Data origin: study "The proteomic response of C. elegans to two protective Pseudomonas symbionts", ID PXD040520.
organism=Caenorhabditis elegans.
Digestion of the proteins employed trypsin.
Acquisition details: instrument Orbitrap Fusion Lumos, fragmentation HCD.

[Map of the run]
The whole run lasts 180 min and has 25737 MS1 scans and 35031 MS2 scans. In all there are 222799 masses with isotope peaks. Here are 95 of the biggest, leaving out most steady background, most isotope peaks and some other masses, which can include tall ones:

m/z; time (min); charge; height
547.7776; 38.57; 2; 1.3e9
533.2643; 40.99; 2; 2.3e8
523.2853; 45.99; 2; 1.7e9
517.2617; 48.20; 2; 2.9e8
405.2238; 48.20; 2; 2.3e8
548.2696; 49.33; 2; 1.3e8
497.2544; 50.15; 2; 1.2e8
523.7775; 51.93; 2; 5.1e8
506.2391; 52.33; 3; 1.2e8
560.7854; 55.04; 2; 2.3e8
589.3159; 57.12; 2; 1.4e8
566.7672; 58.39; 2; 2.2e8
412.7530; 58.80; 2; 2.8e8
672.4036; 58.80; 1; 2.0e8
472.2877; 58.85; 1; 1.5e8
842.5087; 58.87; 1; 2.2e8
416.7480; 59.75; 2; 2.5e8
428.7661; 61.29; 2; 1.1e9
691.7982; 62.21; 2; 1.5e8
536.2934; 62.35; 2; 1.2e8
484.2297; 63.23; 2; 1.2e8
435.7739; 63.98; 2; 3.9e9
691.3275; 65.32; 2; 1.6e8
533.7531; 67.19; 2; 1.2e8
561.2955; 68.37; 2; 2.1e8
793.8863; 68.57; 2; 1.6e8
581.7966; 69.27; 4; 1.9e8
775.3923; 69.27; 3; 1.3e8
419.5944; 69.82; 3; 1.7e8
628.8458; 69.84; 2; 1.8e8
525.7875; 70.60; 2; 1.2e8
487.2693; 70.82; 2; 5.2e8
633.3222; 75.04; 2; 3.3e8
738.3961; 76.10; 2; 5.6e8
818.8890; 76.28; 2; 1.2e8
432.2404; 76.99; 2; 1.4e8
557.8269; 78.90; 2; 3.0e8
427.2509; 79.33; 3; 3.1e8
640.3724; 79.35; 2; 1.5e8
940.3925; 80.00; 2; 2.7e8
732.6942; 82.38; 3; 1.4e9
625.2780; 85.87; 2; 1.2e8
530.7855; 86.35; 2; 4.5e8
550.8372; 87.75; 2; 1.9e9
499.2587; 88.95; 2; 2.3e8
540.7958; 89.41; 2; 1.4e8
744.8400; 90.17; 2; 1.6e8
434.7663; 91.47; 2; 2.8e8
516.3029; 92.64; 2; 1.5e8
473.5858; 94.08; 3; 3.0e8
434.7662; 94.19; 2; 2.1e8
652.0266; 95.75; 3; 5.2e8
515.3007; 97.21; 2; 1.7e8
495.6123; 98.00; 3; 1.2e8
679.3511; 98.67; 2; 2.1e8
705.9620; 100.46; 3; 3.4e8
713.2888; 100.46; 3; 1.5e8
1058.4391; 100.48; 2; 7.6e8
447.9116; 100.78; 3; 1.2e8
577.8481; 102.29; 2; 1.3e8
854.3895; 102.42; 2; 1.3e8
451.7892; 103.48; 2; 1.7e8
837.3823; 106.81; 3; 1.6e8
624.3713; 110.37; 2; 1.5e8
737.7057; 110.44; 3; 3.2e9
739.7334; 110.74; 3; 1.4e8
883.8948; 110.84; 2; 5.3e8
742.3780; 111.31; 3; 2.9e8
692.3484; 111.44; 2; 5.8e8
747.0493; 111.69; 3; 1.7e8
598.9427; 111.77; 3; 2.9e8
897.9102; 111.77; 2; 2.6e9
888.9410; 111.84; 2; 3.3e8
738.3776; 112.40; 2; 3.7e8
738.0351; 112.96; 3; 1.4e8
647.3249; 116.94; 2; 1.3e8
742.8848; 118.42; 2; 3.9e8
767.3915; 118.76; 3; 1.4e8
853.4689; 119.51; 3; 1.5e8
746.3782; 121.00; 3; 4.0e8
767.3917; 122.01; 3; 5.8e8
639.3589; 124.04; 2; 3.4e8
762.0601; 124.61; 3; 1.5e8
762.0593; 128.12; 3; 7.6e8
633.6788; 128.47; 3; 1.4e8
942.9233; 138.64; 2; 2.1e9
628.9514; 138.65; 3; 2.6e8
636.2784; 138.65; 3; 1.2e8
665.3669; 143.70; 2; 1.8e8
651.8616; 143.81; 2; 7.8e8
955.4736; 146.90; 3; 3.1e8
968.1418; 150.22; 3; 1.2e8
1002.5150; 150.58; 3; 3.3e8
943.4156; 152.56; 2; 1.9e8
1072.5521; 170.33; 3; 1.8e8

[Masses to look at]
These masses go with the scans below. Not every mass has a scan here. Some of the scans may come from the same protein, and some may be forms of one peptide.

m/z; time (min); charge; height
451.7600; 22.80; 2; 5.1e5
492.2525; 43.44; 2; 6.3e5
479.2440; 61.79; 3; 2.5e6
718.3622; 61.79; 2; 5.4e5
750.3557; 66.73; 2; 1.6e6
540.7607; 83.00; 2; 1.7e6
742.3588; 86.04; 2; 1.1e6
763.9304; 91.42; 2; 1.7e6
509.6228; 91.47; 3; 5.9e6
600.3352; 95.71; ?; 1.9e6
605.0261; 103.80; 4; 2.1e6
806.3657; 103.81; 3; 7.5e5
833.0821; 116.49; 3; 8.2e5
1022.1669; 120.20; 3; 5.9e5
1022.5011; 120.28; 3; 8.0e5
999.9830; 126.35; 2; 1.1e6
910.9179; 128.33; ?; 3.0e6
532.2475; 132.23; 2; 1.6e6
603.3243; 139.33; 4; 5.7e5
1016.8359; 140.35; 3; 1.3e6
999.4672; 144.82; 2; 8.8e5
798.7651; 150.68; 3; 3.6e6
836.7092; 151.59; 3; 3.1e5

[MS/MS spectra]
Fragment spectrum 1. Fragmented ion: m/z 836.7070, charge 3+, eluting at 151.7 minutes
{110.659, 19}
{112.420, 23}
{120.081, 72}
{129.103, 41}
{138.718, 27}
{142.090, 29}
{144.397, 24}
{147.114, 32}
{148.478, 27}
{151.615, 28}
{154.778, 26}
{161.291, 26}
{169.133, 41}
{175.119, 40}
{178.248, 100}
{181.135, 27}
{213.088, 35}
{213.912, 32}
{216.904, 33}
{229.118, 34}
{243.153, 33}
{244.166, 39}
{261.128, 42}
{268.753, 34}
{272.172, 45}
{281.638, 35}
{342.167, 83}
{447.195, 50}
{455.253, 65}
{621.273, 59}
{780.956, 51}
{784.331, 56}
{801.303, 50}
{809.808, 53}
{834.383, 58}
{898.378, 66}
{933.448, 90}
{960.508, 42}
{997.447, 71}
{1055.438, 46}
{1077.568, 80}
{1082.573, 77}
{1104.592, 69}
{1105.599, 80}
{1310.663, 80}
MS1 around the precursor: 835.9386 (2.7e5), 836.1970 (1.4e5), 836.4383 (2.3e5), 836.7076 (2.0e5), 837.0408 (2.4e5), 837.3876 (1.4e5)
Identified fragments:
m/z 175.119: y1
m/z 272.172: y2
m/z 621.273: y5
m/z 784.331: y6
m/z 898.378: y7
m/z 997.447: y8
m/z 261.128: b2
m/z 447.195: b4
m/z 1055.438: b10
m/z 834.383: y7-CH4SO
m/z 933.448: y8-CH4SO
m/z 120.081: imm F
Leading candidate: M[+15.9949]IDAMGFGTDIETIVNYDSM[+15.9949]PR
Confidence in the match: highly likely, 90%
Could also be: none close
Source protein: ATP-dependent RNA helicase glh-1 (glh-1, P34689)

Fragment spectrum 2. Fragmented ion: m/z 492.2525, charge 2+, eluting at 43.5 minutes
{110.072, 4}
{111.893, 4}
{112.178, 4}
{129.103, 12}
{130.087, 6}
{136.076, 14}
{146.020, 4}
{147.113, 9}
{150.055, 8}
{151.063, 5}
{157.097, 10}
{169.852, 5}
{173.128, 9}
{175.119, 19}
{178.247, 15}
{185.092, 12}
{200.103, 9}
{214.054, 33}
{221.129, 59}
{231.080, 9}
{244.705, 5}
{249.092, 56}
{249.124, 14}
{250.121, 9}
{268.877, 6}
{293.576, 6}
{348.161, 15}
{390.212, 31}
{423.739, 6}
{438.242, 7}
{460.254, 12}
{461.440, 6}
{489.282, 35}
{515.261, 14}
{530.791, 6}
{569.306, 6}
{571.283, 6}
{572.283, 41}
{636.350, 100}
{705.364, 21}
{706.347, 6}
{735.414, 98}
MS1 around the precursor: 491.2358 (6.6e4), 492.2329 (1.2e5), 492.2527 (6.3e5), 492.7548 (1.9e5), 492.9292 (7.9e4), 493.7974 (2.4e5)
Identified fragments:
m/z 175.119: y1
m/z 390.212: y3
m/z 489.282: y4
m/z 636.350: y5
m/z 735.414: y6
m/z 249.092: b2
m/z 348.161: b3
m/z 185.092: b2-CH4SO
m/z 231.080: b2-H2O
m/z 460.254: p-CH4SO^2
Leading candidate: TM[+15.9949]VFVSQR
Confidence in the match: almost certain, 99%
Could also be: none close
Source protein: ATP-dependent RNA helicase glh-1 (glh-1, P34689)

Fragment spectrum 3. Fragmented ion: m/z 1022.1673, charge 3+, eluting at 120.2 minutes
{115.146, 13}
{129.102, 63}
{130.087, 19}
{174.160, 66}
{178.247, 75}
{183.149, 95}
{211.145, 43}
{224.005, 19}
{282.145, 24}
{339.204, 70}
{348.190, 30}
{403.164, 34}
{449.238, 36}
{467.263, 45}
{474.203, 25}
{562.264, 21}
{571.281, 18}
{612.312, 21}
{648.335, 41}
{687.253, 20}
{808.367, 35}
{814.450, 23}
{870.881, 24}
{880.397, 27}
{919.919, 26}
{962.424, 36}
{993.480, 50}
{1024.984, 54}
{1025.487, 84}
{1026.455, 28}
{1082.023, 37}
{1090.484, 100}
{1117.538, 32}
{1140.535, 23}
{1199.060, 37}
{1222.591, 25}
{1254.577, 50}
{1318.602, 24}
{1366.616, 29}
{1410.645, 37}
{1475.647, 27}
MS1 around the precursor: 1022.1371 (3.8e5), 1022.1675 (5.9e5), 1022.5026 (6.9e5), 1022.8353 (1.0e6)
Identified fragments:
m/z 348.190: y4
m/z 449.238: y5
m/z 648.335: y7
m/z 808.367: y8
m/z 919.919: y17^2
m/z 1024.984: y19^2
m/z 129.102: y1-H2O
m/z 130.087: y1-NH3
m/z 1410.645: y14-CH4SO
m/z 282.145: b3-H2O
m/z 1025.487: y19^2 M+1
Leading candidate: TTPIQQYALPLVHQGYDIM[+15.9949]AC[+57.0215]AQTGSGK
Confidence in the match: highly likely, 90%
Could also be: none close
Source protein: ATP-dependent RNA helicase glh-1 (glh-1, P34689)

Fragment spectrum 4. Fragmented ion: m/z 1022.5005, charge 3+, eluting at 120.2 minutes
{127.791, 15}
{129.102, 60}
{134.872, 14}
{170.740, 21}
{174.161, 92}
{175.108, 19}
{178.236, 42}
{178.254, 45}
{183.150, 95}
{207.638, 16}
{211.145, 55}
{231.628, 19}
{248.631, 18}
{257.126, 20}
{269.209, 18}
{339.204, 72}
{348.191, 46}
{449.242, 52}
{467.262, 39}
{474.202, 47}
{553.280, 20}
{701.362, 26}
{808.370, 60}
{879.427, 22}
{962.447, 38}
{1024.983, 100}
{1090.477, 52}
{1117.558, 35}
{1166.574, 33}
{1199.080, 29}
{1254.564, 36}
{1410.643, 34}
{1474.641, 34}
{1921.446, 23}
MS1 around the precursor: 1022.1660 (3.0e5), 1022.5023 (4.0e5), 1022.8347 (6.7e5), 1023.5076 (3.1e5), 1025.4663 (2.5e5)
Identified fragments:
m/z 348.191: y4
m/z 449.242: y5
m/z 808.370: y8
m/z 1254.564: y12
m/z 1474.641: y14
m/z 1024.983: y19^2
m/z 129.102: y1-H2O
m/z 962.447: y10-CH4SO
m/z 1410.643: y14-CH4SO
m/z 175.108: a2
m/z 339.204: int(PIQ)
Leading candidate: TTPIQQYALPLVHQGYDIM[+15.9949]AC[+57.0215]AQTGSGK via the M+1 peak
Confidence in the match: about even, 60%
Could also be: anything else [about even, 40%]
Source protein: ATP-dependent RNA helicase glh-1 (glh-1, P34689), if the peptide is right

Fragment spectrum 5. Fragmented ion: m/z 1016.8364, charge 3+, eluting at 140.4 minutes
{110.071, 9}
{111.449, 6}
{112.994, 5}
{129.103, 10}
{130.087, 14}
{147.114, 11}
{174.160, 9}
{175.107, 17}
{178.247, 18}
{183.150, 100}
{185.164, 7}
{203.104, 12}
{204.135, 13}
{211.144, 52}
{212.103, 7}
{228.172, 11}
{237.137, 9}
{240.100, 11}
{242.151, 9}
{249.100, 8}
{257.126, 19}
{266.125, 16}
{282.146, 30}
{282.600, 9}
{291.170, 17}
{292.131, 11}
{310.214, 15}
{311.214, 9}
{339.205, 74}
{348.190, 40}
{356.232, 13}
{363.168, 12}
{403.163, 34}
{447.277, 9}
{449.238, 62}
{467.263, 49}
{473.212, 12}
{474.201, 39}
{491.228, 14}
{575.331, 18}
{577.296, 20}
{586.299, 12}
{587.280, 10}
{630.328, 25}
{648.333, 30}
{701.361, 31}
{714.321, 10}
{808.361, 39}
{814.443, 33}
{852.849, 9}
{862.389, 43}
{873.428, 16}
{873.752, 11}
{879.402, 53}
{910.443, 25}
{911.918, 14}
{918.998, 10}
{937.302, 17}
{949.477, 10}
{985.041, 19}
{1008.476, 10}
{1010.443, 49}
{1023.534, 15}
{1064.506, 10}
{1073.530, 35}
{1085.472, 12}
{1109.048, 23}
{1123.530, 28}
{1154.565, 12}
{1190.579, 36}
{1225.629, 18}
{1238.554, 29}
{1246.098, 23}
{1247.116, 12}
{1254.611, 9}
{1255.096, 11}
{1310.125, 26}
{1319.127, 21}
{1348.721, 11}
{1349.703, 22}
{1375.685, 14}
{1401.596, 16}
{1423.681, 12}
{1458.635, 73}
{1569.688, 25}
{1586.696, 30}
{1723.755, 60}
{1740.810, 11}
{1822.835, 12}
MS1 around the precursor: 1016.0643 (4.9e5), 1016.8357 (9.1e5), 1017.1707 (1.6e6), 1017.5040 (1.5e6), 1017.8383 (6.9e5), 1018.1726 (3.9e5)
Against scan 3, the neutral mass is about 15.99 Da lighter. The peaks in common include that scan's y4, y5, y7 and y8. Shifted by that mass, divided by the ion's charge: that scan's y17^2 to 911.918.
Identified fragments:
m/z 147.114: y1
m/z 204.135: y2
m/z 291.170: y3
m/z 348.190: y4
m/z 449.238: y5
m/z 577.296: y6
m/z 648.333: y7
m/z 808.361: y8
m/z 879.402: y9
m/z 1010.443: y10
m/z 1123.530: y11
m/z 1238.554: y12
m/z 1458.635: y14
m/z 1586.696: y15
m/z 1723.755: y16
m/z 862.389: y16^2
m/z 1822.835: y17
m/z 911.918: y17^2
m/z 1073.530: y20^2
m/z 1109.048: y21^2
m/z 1190.579: y22^2
m/z 1254.611: y23^2
m/z 949.477: y26^3
m/z 203.104: b2
m/z 129.103: y1-H2O
m/z 130.087: y1-NH3
m/z 630.328: y7-H2O
m/z 1008.476: y19-NH3^2
m/z 1246.098: y23-NH3^2
m/z 1310.125: y24-NH3^2
m/z 282.146: b3-H2O
m/z 175.107: a2
m/z 183.150: int(PI-CO)
m/z 211.144: int(PI)
m/z 237.137: int(VH)
m/z 242.151: int(IQ)
m/z 257.126: int(QQ)
m/z 266.125: int(HQ)
m/z 292.131: int(QY)
m/z 310.214: int(PLV)
m/z 339.205: int(PIQ)
m/z 363.168: int(QYA)
m/z 447.277: int(PLVH)
m/z 467.263: int(PIQQ)
m/z 491.228: int(QQYA)
m/z 575.331: int(PLVHQ)
m/z 701.361: int(PIQQYA)
m/z 110.071: imm H
Leading candidate: TTPIQQYALPLVHQGYDIMAC[+57.0215]AQTGSGK
Confidence in the match: almost certain, 99%
Could also be: none close
Source protein: ATP-dependent RNA helicase glh-1 (glh-1, P34689)

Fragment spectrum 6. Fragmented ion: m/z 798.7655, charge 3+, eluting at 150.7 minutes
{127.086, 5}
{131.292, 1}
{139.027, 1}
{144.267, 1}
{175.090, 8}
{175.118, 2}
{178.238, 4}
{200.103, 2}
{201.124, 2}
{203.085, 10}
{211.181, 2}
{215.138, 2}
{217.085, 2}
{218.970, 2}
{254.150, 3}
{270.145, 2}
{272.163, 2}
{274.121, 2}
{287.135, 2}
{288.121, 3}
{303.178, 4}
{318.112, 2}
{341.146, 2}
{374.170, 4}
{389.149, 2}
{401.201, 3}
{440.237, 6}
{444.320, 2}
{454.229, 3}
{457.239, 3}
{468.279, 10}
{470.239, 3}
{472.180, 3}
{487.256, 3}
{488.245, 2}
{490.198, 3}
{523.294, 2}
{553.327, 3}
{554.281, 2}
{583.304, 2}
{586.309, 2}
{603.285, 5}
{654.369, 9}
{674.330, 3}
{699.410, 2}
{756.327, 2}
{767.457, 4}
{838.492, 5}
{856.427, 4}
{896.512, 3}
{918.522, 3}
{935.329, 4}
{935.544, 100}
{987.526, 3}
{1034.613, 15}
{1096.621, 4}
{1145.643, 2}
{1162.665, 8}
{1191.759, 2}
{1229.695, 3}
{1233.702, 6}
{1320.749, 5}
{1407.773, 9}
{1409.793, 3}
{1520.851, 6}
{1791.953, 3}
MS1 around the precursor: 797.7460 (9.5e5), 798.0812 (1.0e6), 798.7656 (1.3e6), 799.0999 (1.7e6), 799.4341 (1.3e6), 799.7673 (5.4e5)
Identified fragments:
m/z 175.118: y1
m/z 303.178: y3
m/z 440.237: y4
m/z 553.327: y5
m/z 654.369: y6
m/z 767.457: y7
m/z 838.492: y8
m/z 935.544: y9
m/z 468.279: y9^2
m/z 1034.613: y10
m/z 1162.665: y11
m/z 1233.702: y12
m/z 1320.749: y13
m/z 1407.773: y14
m/z 1520.851: y15
m/z 896.512: y18^2
m/z 1096.621: y22^2
m/z 203.085: b2
m/z 274.121: b3
m/z 389.149: b4
m/z 490.198: b5
m/z 603.285: b6
m/z 674.330: b7
m/z 987.526: b10
m/z 918.522: y9-NH3
m/z 1145.643: y11-NH3
m/z 472.180: b5-H2O
m/z 856.427: b9-H2O
m/z 175.090: a2
m/z 200.103: int(AQ)
m/z 201.124: int(SI)
m/z 215.138: int(TL)
m/z 217.085: int(DT)
m/z 254.150: int(LAS-H2O)
m/z 272.163: int(LAS)
m/z 287.135: int(SAQ)
m/z 288.121: int(ADT)
m/z 318.112: int(MAD)
m/z 374.170: int(SSAQ)
m/z 401.201: int(ADTL)
Leading candidate: AMADTLASILSSAQVPAITIHGAR
Confidence in the match: almost certain, 99%
Could also be: none close
Source protein: ATP-dependent RNA helicase glh-1 (glh-1, P34689) (or a close relative)

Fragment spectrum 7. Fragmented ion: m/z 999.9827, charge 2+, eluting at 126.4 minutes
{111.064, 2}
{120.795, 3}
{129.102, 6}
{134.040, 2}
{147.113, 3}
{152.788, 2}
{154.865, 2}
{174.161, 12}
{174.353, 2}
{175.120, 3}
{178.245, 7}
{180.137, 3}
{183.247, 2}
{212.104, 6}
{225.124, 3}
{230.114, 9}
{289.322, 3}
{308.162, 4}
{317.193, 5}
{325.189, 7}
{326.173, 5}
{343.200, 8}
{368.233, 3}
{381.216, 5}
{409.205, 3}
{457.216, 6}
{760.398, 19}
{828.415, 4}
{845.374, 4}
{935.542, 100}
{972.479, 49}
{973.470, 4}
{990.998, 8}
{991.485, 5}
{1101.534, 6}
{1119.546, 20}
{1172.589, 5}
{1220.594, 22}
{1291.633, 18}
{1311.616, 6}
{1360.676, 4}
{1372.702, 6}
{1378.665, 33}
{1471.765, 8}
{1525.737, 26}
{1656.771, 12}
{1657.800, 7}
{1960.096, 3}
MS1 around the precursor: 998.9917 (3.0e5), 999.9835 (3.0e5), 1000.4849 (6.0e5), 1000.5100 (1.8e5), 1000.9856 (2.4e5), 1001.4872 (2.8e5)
Identified fragments:
m/z 175.120: y1
m/z 317.193: y3
m/z 760.398: y7
m/z 972.479: y9
m/z 1119.546: y10
m/z 1220.594: y11
m/z 1291.633: y12
m/z 1378.665: y13
m/z 1525.737: y14
m/z 1656.771: y15
m/z 230.114: b2
m/z 343.200: b3
m/z 1101.534: y10-H2O
m/z 212.104: b2-H2O
m/z 325.189: b3-H2O
m/z 326.173: b3-NH3
m/z 457.216: b4-NH3
Leading candidate: QTLMFSATFPDSVQEAAR
Confidence in the match: almost certain, 99%
Could also be: none close
Source protein: ATP-dependent RNA helicase glh-1 (glh-1, P34689) (or a close relative)

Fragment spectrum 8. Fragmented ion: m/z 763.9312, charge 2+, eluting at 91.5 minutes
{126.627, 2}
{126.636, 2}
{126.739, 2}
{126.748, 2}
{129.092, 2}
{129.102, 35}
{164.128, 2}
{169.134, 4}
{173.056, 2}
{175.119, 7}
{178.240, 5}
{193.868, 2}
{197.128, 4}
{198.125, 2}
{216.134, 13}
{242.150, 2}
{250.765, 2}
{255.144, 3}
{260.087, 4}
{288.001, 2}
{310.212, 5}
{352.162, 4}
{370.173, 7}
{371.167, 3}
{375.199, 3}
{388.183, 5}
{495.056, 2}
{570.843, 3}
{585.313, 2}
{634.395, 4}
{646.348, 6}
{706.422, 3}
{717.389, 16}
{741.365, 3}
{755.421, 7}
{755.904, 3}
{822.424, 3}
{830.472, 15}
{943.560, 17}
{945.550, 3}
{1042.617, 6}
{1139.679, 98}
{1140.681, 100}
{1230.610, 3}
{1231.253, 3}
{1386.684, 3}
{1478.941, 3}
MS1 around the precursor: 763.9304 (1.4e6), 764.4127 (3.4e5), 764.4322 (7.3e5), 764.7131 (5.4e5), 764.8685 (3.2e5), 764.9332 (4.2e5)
Identified fragments:
m/z 175.119: y1
m/z 375.199: y3
m/z 646.348: y6
m/z 717.389: y7
m/z 830.472: y8
m/z 943.560: y9
m/z 1042.617: y10
m/z 1139.679: y11
m/z 634.395: y12^2
m/z 706.422: y14^2
m/z 173.056: b2
m/z 260.087: b3
m/z 388.183: b4
m/z 370.173: b4-H2O
m/z 755.421: p-NH3^2
m/z 169.134: int(PV-CO)
m/z 197.128: int(PV)
m/z 198.125: int(SK-H2O)
m/z 216.134: int(SK)
m/z 242.150: int(AVA)
m/z 310.212: int(PVL)
m/z 1140.681: y11 M+1
Leading candidate: N[+0.9840]GSKPVLIATAVAER
Confidence in the match: almost certain, 99%
Could also be: none close
Source protein: ATP-dependent RNA helicase glh-1 (glh-1, P34689) (or a close relative)

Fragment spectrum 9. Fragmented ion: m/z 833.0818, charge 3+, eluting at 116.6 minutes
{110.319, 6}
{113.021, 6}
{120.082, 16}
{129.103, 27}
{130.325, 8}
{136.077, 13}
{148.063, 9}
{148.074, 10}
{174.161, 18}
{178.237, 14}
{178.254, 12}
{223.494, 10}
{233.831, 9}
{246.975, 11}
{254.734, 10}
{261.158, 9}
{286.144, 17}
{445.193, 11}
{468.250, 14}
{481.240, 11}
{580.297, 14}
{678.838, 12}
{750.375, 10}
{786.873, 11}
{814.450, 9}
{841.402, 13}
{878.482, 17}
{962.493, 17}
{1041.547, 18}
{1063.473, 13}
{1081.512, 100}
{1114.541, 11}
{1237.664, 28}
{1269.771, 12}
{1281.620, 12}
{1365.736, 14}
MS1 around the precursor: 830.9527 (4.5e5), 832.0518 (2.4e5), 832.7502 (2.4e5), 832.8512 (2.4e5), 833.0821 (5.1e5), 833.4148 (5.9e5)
Identified fragments:
m/z 261.158: y2
m/z 481.240: y4
m/z 580.297: y5
m/z 878.482: y9
m/z 1041.547: y10
m/z 1237.664: y12
m/z 1365.736: y13
m/z 129.103: y1-H2O
m/z 120.082: imm F
m/z 136.077: imm Y
Leading candidate: FAYQTM[+15.9949]MEIKPVYGGLAVGYNK via the M+1 peak
Confidence in the match: about even, 45%
Could also be: FAYQTMM[+15.9949]EIKPVYGGLAVGYNK via the M+1 peak [about even, 45%]
Source protein: ATP-dependent RNA helicase glh-1 (glh-1, P34689)

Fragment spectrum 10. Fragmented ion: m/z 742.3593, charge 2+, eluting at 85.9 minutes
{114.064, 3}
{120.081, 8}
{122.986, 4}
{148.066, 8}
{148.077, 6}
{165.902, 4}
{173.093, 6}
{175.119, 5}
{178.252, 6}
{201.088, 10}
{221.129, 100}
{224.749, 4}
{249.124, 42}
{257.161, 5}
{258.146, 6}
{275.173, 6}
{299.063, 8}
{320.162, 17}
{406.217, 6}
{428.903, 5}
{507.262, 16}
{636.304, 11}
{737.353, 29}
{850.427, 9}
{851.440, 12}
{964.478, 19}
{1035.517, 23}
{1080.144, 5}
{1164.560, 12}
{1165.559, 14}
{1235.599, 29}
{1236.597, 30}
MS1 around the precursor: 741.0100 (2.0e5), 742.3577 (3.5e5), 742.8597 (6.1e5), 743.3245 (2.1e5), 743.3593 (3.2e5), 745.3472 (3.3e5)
Identified fragments:
m/z 275.173: y2
m/z 406.217: y3
m/z 507.262: y4
m/z 636.304: y5
m/z 737.353: y6
m/z 964.478: y8
m/z 1035.517: y9
m/z 1164.560: y10
m/z 1235.599: y11
m/z 249.124: b2
m/z 320.162: b3
m/z 257.161: y2-H2O
m/z 258.146: y2-NH3
m/z 221.129: a2
m/z 173.093: int(AE-CO)
m/z 201.088: int(AE)
m/z 120.081: imm F
m/z 1165.559: y10 M+1
m/z 1236.597: y11 M+1
Leading candidate: TFAEANLTETMQK
Confidence in the match: almost certain, 99%
Could also be: none close
Source protein: ATP-dependent RNA helicase glh-1 (glh-1, P34689)

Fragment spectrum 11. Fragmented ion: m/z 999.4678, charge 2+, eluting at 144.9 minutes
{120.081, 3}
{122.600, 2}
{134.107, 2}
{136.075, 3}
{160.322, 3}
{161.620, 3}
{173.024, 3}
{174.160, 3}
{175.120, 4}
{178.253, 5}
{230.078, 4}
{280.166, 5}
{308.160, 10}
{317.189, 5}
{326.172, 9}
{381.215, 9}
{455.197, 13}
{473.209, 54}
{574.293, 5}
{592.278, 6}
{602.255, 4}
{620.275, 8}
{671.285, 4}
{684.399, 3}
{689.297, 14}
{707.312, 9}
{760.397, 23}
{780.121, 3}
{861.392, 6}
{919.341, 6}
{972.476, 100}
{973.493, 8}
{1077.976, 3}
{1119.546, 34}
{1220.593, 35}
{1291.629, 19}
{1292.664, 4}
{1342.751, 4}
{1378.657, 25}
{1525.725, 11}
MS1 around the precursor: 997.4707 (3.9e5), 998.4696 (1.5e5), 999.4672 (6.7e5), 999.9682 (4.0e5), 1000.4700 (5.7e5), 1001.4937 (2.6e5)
Against scan 7, the neutral mass is about 1.03 Da lighter. Recurring here: that scan's y1, y7, y9, y10, y11, y12, y13 and y14.
Identified fragments:
m/z 175.120: y1
m/z 574.293: y5
m/z 760.397: y7
m/z 972.476: y9
m/z 1119.546: y10
m/z 1220.593: y11
m/z 1291.629: y12
m/z 1378.657: y13
m/z 1525.725: y14
m/z 326.172: b3
m/z 473.209: b4
m/z 620.275: b5
m/z 707.312: b6
m/z 308.160: b3-H2O
m/z 455.197: b4-H2O
m/z 689.297: b6-H2O
m/z 861.392: b8-H2O
m/z 592.278: a5
m/z 120.081: imm F
Leading candidate: [-17.0265]-QTLM[+15.9949]FSATFPDSVQEAAR
Confidence in the match: almost certain, 99%
Could also be: none close
Source protein: ATP-dependent RNA helicase glh-1 (glh-1, P34689) (or a close relative)

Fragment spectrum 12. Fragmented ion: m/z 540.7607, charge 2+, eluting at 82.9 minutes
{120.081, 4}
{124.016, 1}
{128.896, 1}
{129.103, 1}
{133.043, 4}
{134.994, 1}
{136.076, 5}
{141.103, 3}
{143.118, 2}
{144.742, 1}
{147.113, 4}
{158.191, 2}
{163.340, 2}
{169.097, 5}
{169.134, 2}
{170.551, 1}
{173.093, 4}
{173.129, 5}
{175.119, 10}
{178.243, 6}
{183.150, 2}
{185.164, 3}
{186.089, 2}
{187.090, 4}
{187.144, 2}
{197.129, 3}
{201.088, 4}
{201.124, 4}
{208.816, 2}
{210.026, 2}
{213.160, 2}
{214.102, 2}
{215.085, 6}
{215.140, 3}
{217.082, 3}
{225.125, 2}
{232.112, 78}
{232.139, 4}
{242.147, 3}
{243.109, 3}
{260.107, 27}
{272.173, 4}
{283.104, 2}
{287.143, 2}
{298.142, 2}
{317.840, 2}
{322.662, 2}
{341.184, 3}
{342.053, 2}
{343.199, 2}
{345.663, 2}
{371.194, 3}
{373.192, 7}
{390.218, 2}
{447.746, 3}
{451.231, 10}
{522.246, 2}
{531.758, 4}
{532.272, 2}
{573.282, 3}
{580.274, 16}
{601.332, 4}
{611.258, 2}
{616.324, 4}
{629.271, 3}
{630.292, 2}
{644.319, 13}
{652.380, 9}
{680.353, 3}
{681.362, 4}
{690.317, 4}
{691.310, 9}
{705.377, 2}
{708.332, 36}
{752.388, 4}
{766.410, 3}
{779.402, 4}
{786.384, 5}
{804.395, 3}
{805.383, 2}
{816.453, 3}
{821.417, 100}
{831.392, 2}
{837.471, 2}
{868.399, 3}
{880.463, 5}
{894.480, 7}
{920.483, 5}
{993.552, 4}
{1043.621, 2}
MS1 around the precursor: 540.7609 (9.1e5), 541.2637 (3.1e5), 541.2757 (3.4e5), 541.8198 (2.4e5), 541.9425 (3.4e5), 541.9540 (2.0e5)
Identified fragments:
m/z 175.119: y1
m/z 451.231: y3
m/z 580.274: y4
m/z 708.332: y5
m/z 821.417: y6
m/z 920.483: y7
m/z 260.107: b2
m/z 373.192: b3
m/z 630.292: b5
m/z 690.317: y5-H2O
m/z 691.310: y5-NH3
m/z 345.663: y5-H2O^2
m/z 804.395: y6-NH3
m/z 133.043: a1
m/z 232.112: a2
m/z 531.758: p-H2O^2
m/z 185.164: int(VL-CO)
m/z 213.160: int(VL)
m/z 371.194: int(LQE)
m/z 120.081: imm F
Leading candidate: C[+57.0215]VLQEFER
Confidence in the match: almost certain, 99%
Could also be: none close
Source protein: ATP-dependent RNA helicase glh-1 (glh-1, P34689)

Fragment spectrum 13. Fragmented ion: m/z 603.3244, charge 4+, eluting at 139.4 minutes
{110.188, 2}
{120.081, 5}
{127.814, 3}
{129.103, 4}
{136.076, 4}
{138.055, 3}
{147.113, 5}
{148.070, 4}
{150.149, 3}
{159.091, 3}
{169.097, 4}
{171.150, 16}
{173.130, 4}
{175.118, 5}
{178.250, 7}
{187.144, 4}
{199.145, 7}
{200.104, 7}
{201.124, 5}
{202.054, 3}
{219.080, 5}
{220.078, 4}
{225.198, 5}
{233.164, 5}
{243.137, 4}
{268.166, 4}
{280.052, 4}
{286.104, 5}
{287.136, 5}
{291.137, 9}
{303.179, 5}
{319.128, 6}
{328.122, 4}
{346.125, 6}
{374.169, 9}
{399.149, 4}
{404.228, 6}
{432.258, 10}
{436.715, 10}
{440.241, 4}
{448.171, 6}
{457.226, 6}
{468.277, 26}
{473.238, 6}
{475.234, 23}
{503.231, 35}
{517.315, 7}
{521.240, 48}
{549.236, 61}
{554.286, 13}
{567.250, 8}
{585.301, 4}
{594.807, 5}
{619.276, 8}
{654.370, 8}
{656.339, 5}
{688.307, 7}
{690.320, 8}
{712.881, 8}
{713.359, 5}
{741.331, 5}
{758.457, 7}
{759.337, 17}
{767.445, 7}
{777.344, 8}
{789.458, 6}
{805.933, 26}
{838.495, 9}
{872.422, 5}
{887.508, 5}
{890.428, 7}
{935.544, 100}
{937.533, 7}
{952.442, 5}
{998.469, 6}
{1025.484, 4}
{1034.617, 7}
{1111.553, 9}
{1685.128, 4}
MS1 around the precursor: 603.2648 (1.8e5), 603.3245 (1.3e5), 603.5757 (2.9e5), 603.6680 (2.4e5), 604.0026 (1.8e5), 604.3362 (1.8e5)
Compared with scan 6, this peptide measures about 15.99 Da heavier. The peaks in common include that scan's y3, y4, y6, y7, y8, y9, y9^2 and y10. Moved by the same mass: scan 6's b2 to 219.080, b6 to 619.276, b7 to 690.320.
Identified fragments:
m/z 175.118: y1
m/z 303.179: y3
m/z 440.241: y4
m/z 654.370: y6
m/z 767.445: y7
m/z 838.495: y8
m/z 935.544: y9
m/z 468.277: y9^2
m/z 1034.617: y10
m/z 219.080: b2
m/z 619.276: b6
m/z 690.320: b7
m/z 777.344: b8
m/z 890.428: b9
m/z 887.508: y18-H2O^2
m/z 759.337: b8-H2O
m/z 872.422: b9-H2O
m/z 268.166: int(VPA)
m/z 287.136: int(SAQ)
m/z 374.169: int(SSAQ)
Leading candidate: AM[+15.9949]ADTLASILSSAQVPAITIHGAR
Confidence in the match: almost certain, 99%
Could also be: none close
Source protein: ATP-dependent RNA helicase glh-1 (glh-1, P34689) (or a close relative)

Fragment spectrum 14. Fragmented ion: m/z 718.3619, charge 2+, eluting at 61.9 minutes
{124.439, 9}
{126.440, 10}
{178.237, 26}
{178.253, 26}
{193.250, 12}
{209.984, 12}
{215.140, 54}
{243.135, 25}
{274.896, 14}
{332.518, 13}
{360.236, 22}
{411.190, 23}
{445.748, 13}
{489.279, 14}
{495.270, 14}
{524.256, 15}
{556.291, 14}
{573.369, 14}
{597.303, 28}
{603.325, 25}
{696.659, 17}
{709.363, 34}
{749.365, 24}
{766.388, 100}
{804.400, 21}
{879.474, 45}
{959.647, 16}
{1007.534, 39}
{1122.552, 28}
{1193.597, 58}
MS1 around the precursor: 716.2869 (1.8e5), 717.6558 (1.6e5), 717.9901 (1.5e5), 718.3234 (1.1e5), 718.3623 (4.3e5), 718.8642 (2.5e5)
Identified fragments:
m/z 360.236: y3
m/z 489.279: y4
m/z 603.325: y5
m/z 766.388: y6
m/z 879.474: y7
m/z 1007.534: y8
m/z 1122.552: y9
m/z 1193.597: y10
m/z 597.303: y10^2
m/z 243.135: b2
m/z 749.365: y6-NH3
m/z 495.270: y8-H2O^2
m/z 411.190: b4-H2O
m/z 215.140: a2
m/z 709.363: p-H2O^2
Leading candidate: ELADQIYNEGRK
Confidence in the match: almost certain, 99%
Could also be: none close
Source protein: ATP-dependent RNA helicase glh-1 (glh-1, P34689) (or a close relative)

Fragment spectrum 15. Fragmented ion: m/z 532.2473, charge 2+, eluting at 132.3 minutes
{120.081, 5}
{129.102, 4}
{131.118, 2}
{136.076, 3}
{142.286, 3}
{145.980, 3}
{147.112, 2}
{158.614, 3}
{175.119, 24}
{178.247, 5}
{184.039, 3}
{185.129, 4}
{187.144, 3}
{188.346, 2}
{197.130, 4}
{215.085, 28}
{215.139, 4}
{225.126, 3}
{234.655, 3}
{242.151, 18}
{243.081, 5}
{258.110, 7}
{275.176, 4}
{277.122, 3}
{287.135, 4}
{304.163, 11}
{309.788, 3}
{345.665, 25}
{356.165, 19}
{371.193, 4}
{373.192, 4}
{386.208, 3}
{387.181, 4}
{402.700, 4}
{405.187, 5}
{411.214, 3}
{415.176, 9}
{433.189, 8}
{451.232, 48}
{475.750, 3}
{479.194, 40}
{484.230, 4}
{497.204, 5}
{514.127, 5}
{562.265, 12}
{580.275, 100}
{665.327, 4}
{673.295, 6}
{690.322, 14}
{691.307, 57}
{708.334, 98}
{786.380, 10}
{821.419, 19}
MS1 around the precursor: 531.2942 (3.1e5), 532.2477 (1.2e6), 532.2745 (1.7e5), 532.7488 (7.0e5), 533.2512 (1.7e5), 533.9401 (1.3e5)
Compared with scan 12, this peptide measures about 17.03 Da lighter. Recurring here: that scan's y1, y3, y4, y5 and y6. Shifted by that mass: that scan's b2 to 243.081, b3 to 356.165.
Identified fragments:
m/z 175.119: y1
m/z 304.163: y2
m/z 451.232: y3
m/z 580.275: y4
m/z 708.334: y5
m/z 821.419: y6
m/z 411.214: y6^2
m/z 243.081: b2
m/z 356.165: b3
m/z 484.230: b4
m/z 287.135: y2-NH3
m/z 562.265: y4-H2O
m/z 690.322: y5-H2O
m/z 691.307: y5-NH3
m/z 345.665: y5-H2O^2
m/z 402.700: y6-NH3^2
m/z 215.085: a2
m/z 242.151: int(LQ)
m/z 258.110: int(QE)
m/z 371.193: int(LQE)
m/z 120.081: imm F
Leading candidate: C[+39.9949]VLQEFER
Confidence in the match: more likely than not, 75%
Could also be: anything else [less likely, 25%]
Source protein: ATP-dependent RNA helicase glh-1 (glh-1, P34689), if the peptide is right

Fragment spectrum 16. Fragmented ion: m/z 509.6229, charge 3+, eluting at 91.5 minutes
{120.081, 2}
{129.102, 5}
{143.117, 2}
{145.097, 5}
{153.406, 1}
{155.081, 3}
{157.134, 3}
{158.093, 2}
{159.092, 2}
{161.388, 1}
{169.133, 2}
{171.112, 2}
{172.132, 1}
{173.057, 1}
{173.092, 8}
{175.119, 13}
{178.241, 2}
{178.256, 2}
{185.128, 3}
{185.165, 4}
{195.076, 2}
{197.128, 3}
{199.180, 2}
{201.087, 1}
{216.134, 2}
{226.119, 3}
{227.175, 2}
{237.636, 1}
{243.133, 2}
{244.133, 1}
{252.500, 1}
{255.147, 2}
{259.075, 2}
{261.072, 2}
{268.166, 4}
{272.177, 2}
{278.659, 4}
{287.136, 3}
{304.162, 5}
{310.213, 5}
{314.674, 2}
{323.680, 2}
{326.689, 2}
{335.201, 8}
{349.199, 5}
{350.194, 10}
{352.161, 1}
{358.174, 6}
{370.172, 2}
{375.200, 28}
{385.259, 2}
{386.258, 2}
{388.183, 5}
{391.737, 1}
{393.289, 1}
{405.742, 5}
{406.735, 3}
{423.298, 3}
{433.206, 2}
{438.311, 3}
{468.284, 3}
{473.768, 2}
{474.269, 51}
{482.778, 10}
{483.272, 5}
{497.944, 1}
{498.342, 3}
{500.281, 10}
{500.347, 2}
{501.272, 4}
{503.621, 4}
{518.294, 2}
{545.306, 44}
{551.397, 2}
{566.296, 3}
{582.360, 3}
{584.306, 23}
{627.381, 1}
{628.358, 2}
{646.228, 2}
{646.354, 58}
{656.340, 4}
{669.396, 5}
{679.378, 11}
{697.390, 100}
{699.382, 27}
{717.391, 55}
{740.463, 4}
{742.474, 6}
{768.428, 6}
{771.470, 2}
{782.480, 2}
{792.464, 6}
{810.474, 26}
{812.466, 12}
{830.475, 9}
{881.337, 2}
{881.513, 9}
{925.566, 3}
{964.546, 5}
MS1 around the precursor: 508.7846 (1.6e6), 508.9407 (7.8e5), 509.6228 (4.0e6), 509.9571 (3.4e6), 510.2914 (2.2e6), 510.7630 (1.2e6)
The same neutral mass as scan 8, at another charge and at about the same time. The peaks in common include scan 8's b2, b4, y1, y3, y6, y7 and y8.
Identified fragments:
m/z 175.119: y1
m/z 304.162: y2
m/z 375.200: y3
m/z 474.269: y4
m/z 237.636: y4^2
m/z 545.306: y5
m/z 646.354: y6
m/z 323.680: y6^2
m/z 717.391: y7
m/z 830.475: y8
m/z 173.057: b2
m/z 388.183: b4
m/z 584.306: b6
m/z 697.390: b7
m/z 349.199: b7^2
m/z 810.474: b8
m/z 405.742: b8^2
m/z 881.513: b9
m/z 158.093: y1-NH3
m/z 287.136: y2-NH3
m/z 358.174: y3-NH3
m/z 314.674: y6-H2O^2
m/z 699.382: y7-H2O
m/z 350.194: y7-H2O^2
m/z 812.466: y8-H2O
m/z 406.735: y8-H2O^2
m/z 669.396: y13-NH3^2
m/z 370.172: b4-H2O
m/z 566.296: b6-H2O
m/z 679.378: b7-H2O
m/z 792.464: b8-H2O
m/z 964.546: b10-H2O
m/z 482.778: b10-H2O^2
m/z 483.272: b10-NH3^2
m/z 518.294: b11-H2O^2
m/z 782.480: a8
m/z 503.621: p-H2O^3
m/z 143.117: int(AV-CO)
m/z 145.097: int(AT-CO)
m/z 155.081: int(AT-H2O)
m/z 157.134: int(IA-CO)
m/z 169.133: int(PV-CO)
m/z 171.112: int(AV)
m/z 173.092: int(AT)
m/z 185.128: int(IA)
m/z 197.128: int(PV)
m/z 199.180: int(LI-CO)
m/z 201.087: int(AE)
m/z 216.134: int(SK)
m/z 227.175: int(LI)
m/z 310.213: int(PVL)
m/z 423.298: int(PVLI)
m/z 438.311: int(KPVL)
Leading candidate: N[+0.9840]GSKPVLIATAVAER
Confidence in the match: almost certain, 99%
Could also be: none close
Source protein: ATP-dependent RNA helicase glh-1 (glh-1, P34689) (or a close relative)

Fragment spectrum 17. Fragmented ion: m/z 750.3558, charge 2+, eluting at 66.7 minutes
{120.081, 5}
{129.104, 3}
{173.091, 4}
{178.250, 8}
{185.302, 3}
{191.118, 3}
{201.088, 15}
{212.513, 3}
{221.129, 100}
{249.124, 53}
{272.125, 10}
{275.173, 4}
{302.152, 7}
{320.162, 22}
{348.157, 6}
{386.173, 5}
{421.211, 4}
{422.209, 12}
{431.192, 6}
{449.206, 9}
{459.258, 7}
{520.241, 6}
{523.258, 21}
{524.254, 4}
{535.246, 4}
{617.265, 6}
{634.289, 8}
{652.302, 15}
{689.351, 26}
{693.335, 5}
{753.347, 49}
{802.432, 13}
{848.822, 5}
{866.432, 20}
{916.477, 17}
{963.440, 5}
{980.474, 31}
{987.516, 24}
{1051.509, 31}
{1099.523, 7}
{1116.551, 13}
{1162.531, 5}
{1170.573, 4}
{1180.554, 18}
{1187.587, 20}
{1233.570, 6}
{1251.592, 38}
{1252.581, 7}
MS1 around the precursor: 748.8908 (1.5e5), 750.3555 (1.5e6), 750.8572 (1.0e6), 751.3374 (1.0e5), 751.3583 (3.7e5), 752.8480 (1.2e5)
Relative to scan 10, the neutral mass is about 15.99 Da heavier. Recurring here: scan 10's b2, b3 and y2. Moved by the same mass: that scan's y3 to 422.209, y4 to 523.258, y5 to 652.302, y6 to 753.347, y8 to 980.474.
Identified fragments:
m/z 275.173: y2
m/z 422.209: y3
m/z 523.258: y4
m/z 652.302: y5
m/z 753.347: y6
m/z 866.432: y7
m/z 980.474: y8
m/z 1051.509: y9
m/z 1180.554: y10
m/z 1251.592: y11
m/z 249.124: b2
m/z 320.162: b3
m/z 449.206: b4
m/z 520.241: b5
m/z 634.289: b6
m/z 129.104: y1-H2O
m/z 459.258: y4-CH4SO
m/z 689.351: y6-CH4SO
m/z 802.432: y7-CH4SO
m/z 916.477: y8-CH4SO
m/z 963.440: y8-NH3
m/z 987.516: y9-CH4SO
m/z 1116.551: y10-CH4SO
m/z 1162.531: y10-H2O
m/z 1233.570: y11-H2O
m/z 302.152: b3-H2O
m/z 431.192: b4-H2O
m/z 617.265: b6-NH3
m/z 221.129: a2
m/z 421.211: a4
m/z 173.091: int(AE-CO)
m/z 201.088: int(AE)
m/z 272.125: int(AEA)
m/z 348.157: int(FAE)
m/z 120.081: imm F
Leading candidate: TFAEANLTETM[+15.9949]QK
Confidence in the match: almost certain, 99%
Could also be: none close
Source protein: ATP-dependent RNA helicase glh-1 (glh-1, P34689)

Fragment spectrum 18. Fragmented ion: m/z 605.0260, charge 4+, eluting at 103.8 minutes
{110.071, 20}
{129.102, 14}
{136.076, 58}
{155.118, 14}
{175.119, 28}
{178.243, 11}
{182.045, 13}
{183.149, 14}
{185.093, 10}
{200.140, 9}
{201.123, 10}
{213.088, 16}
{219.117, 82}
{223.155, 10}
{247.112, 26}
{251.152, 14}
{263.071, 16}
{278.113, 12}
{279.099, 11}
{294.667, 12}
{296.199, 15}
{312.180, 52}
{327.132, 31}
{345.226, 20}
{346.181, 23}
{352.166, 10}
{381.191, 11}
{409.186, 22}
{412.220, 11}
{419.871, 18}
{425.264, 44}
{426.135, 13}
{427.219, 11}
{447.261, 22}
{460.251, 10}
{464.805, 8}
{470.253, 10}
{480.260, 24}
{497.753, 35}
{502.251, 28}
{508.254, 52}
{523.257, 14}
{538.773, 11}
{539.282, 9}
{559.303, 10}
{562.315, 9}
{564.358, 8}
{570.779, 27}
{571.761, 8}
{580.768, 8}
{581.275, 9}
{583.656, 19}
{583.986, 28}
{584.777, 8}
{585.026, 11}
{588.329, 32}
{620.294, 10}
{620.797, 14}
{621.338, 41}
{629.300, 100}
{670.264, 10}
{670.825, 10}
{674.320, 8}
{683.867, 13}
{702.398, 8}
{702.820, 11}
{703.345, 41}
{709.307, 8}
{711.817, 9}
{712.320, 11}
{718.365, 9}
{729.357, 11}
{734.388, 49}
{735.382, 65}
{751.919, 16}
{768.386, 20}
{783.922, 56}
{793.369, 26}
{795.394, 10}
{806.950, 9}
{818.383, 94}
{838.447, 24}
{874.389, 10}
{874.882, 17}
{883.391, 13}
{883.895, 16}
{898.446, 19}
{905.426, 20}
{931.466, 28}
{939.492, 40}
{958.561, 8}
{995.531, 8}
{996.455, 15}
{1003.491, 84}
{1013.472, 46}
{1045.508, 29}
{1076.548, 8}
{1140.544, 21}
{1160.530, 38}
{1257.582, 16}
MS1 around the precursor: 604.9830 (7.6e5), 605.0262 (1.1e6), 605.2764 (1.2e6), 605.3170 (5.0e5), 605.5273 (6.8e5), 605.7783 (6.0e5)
Identified fragments:
m/z 175.119: y1
m/z 312.180: y2
m/z 425.264: y3
m/z 588.329: y4
m/z 294.667: y4^2
m/z 818.383: y6
m/z 931.466: y7
m/z 1045.508: y8
m/z 523.257: y8^2
m/z 1160.530: y9
m/z 580.768: y9^2
m/z 629.300: y10^2
m/z 419.871: y10^3
m/z 702.820: y11^2
m/z 409.186: b4
m/z 508.254: b5
m/z 621.338: b6
m/z 735.382: b7
m/z 898.446: b8
m/z 1013.472: b9
m/z 620.294: y10-H2O^2
m/z 996.455: b9-NH3
m/z 129.102: a2
m/z 381.191: a4
m/z 480.260: a5
m/z 185.093: int(PD-CO)
m/z 213.088: int(PD)
m/z 223.155: int(IH-CO)
m/z 251.152: int(IH)
m/z 263.071: int(DM[+15.9949])
m/z 278.113: int(NY)
m/z 279.099: int(YD)
m/z 327.132: int(PDN)
m/z 352.166: int(VDH)
m/z 426.135: int(YDM[+15.9949])
m/z 110.071: imm H
m/z 136.076: imm Y
m/z 581.275: y9^2 M+1
m/z 620.797: y10-H2O^2 M+1
Leading candidate: GVDHVINYDM[+15.9949]PDNIDDYIHR
Confidence in the match: almost certain, 99%
Could also be: none close
Source protein: ATP-dependent RNA helicase glh-1 (glh-1, P34689) (or a close relative)

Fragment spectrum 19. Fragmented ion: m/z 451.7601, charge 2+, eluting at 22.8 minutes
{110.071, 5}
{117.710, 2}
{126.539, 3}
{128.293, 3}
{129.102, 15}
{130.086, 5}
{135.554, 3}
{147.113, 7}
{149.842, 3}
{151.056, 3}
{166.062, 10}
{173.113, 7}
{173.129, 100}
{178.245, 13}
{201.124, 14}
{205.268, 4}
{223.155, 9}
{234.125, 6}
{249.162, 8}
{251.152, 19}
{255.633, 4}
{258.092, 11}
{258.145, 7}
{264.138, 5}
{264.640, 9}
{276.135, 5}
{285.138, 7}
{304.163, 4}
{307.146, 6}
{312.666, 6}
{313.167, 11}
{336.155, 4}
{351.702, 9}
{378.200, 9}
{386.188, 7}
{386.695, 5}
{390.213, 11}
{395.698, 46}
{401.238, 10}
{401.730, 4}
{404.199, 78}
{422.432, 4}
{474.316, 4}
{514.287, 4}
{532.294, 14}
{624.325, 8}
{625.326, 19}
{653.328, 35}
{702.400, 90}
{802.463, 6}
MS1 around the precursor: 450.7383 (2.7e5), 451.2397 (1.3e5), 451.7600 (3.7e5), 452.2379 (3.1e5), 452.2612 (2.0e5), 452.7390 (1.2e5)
Identified fragments:
m/z 147.113: y1
m/z 307.146: y2
m/z 404.199: y3
m/z 532.294: y4
m/z 702.400: y6
m/z 351.702: y6^2
m/z 401.238: y7^2
m/z 201.124: b2
m/z 258.145: b3
m/z 129.102: y1-H2O
m/z 130.086: y1-NH3
m/z 386.188: y3-H2O
m/z 173.129: a2
m/z 258.092: int(PC[+57.0215])
Leading candidate: TVGIKPC[+57.0215]K
Confidence in the match: almost certain, 99%
Could also be: none close
Source protein: ATP-dependent RNA helicase glh-1 (glh-1, P34689)

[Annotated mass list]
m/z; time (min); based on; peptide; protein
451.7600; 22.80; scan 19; TVGIKPC[+57.0215]K; glh-1
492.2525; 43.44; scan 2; TM[+15.9949]VFVSQR; glh-1
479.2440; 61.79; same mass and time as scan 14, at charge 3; ELADQIYNEGRK; glh-1 (or a close relative)
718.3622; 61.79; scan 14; ELADQIYNEGRK; glh-1 (or a close relative)
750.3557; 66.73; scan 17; TFAEANLTETM[+15.9949]QK; glh-1
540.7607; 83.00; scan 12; C[+57.0215]VLQEFER; glh-1
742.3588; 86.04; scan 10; TFAEANLTETMQK; glh-1
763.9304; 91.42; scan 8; N[+0.9840]GSKPVLIATAVAER; glh-1 (or a close relative)
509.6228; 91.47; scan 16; N[+0.9840]GSKPVLIATAVAER; glh-1 (or a close relative)
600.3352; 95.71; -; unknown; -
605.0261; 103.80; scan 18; GVDHVINYDM[+15.9949]PDNIDDYIHR; glh-1 (or a close relative)
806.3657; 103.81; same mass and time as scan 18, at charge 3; GVDHVINYDM[+15.9949]PDNIDDYIHR; glh-1 (or a close relative)
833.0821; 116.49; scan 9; FAYQTM[+15.9949]MEIKPVYGGLAVGYNK via the M+1 peak (site uncertain); glh-1
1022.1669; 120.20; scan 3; TTPIQQYALPLVHQGYDIM[+15.9949]AC[+57.0215]AQTGSGK; glh-1
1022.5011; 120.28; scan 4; TTPIQQYALPLVHQGYDIM[+15.9949]AC[+57.0215]AQTGSGK via the M+1 peak (uncertain); glh-1, if the peptide is right
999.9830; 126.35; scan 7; QTLMFSATFPDSVQEAAR; glh-1 (or a close relative)
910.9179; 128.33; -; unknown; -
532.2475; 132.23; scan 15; C[+39.9949]VLQEFER (uncertain); glh-1, if the peptide is right
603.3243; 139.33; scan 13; AM[+15.9949]ADTLASILSSAQVPAITIHGAR; glh-1 (or a close relative)
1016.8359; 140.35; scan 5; TTPIQQYALPLVHQGYDIMAC[+57.0215]AQTGSGK; glh-1
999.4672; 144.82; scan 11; [-17.0265]-QTLM[+15.9949]FSATFPDSVQEAAR; glh-1 (or a close relative)
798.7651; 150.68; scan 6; AMADTLASILSSAQVPAITIHGAR; glh-1 (or a close relative)
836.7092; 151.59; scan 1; M[+15.9949]IDAMGFGTDIETIVNYDSM[+15.9949]PR; glh-1

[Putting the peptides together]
- Scans 1, 2, 3, 5, 6, 7, 8, 9, 10, 11, 12, 13, 14, 16, 17, 18 and 19: 12 peptides of ATP-dependent RNA helicase glh-1 (glh-1, P34689). These scans cover residues 334-354, 364-391, 429-462, 504-525, 530-547, 568-575, 609-640, 654-668 and 674-693 of its 763 residues. 5 of the peptides could also come from a close relative. Scans 4 and 15 may belong here too.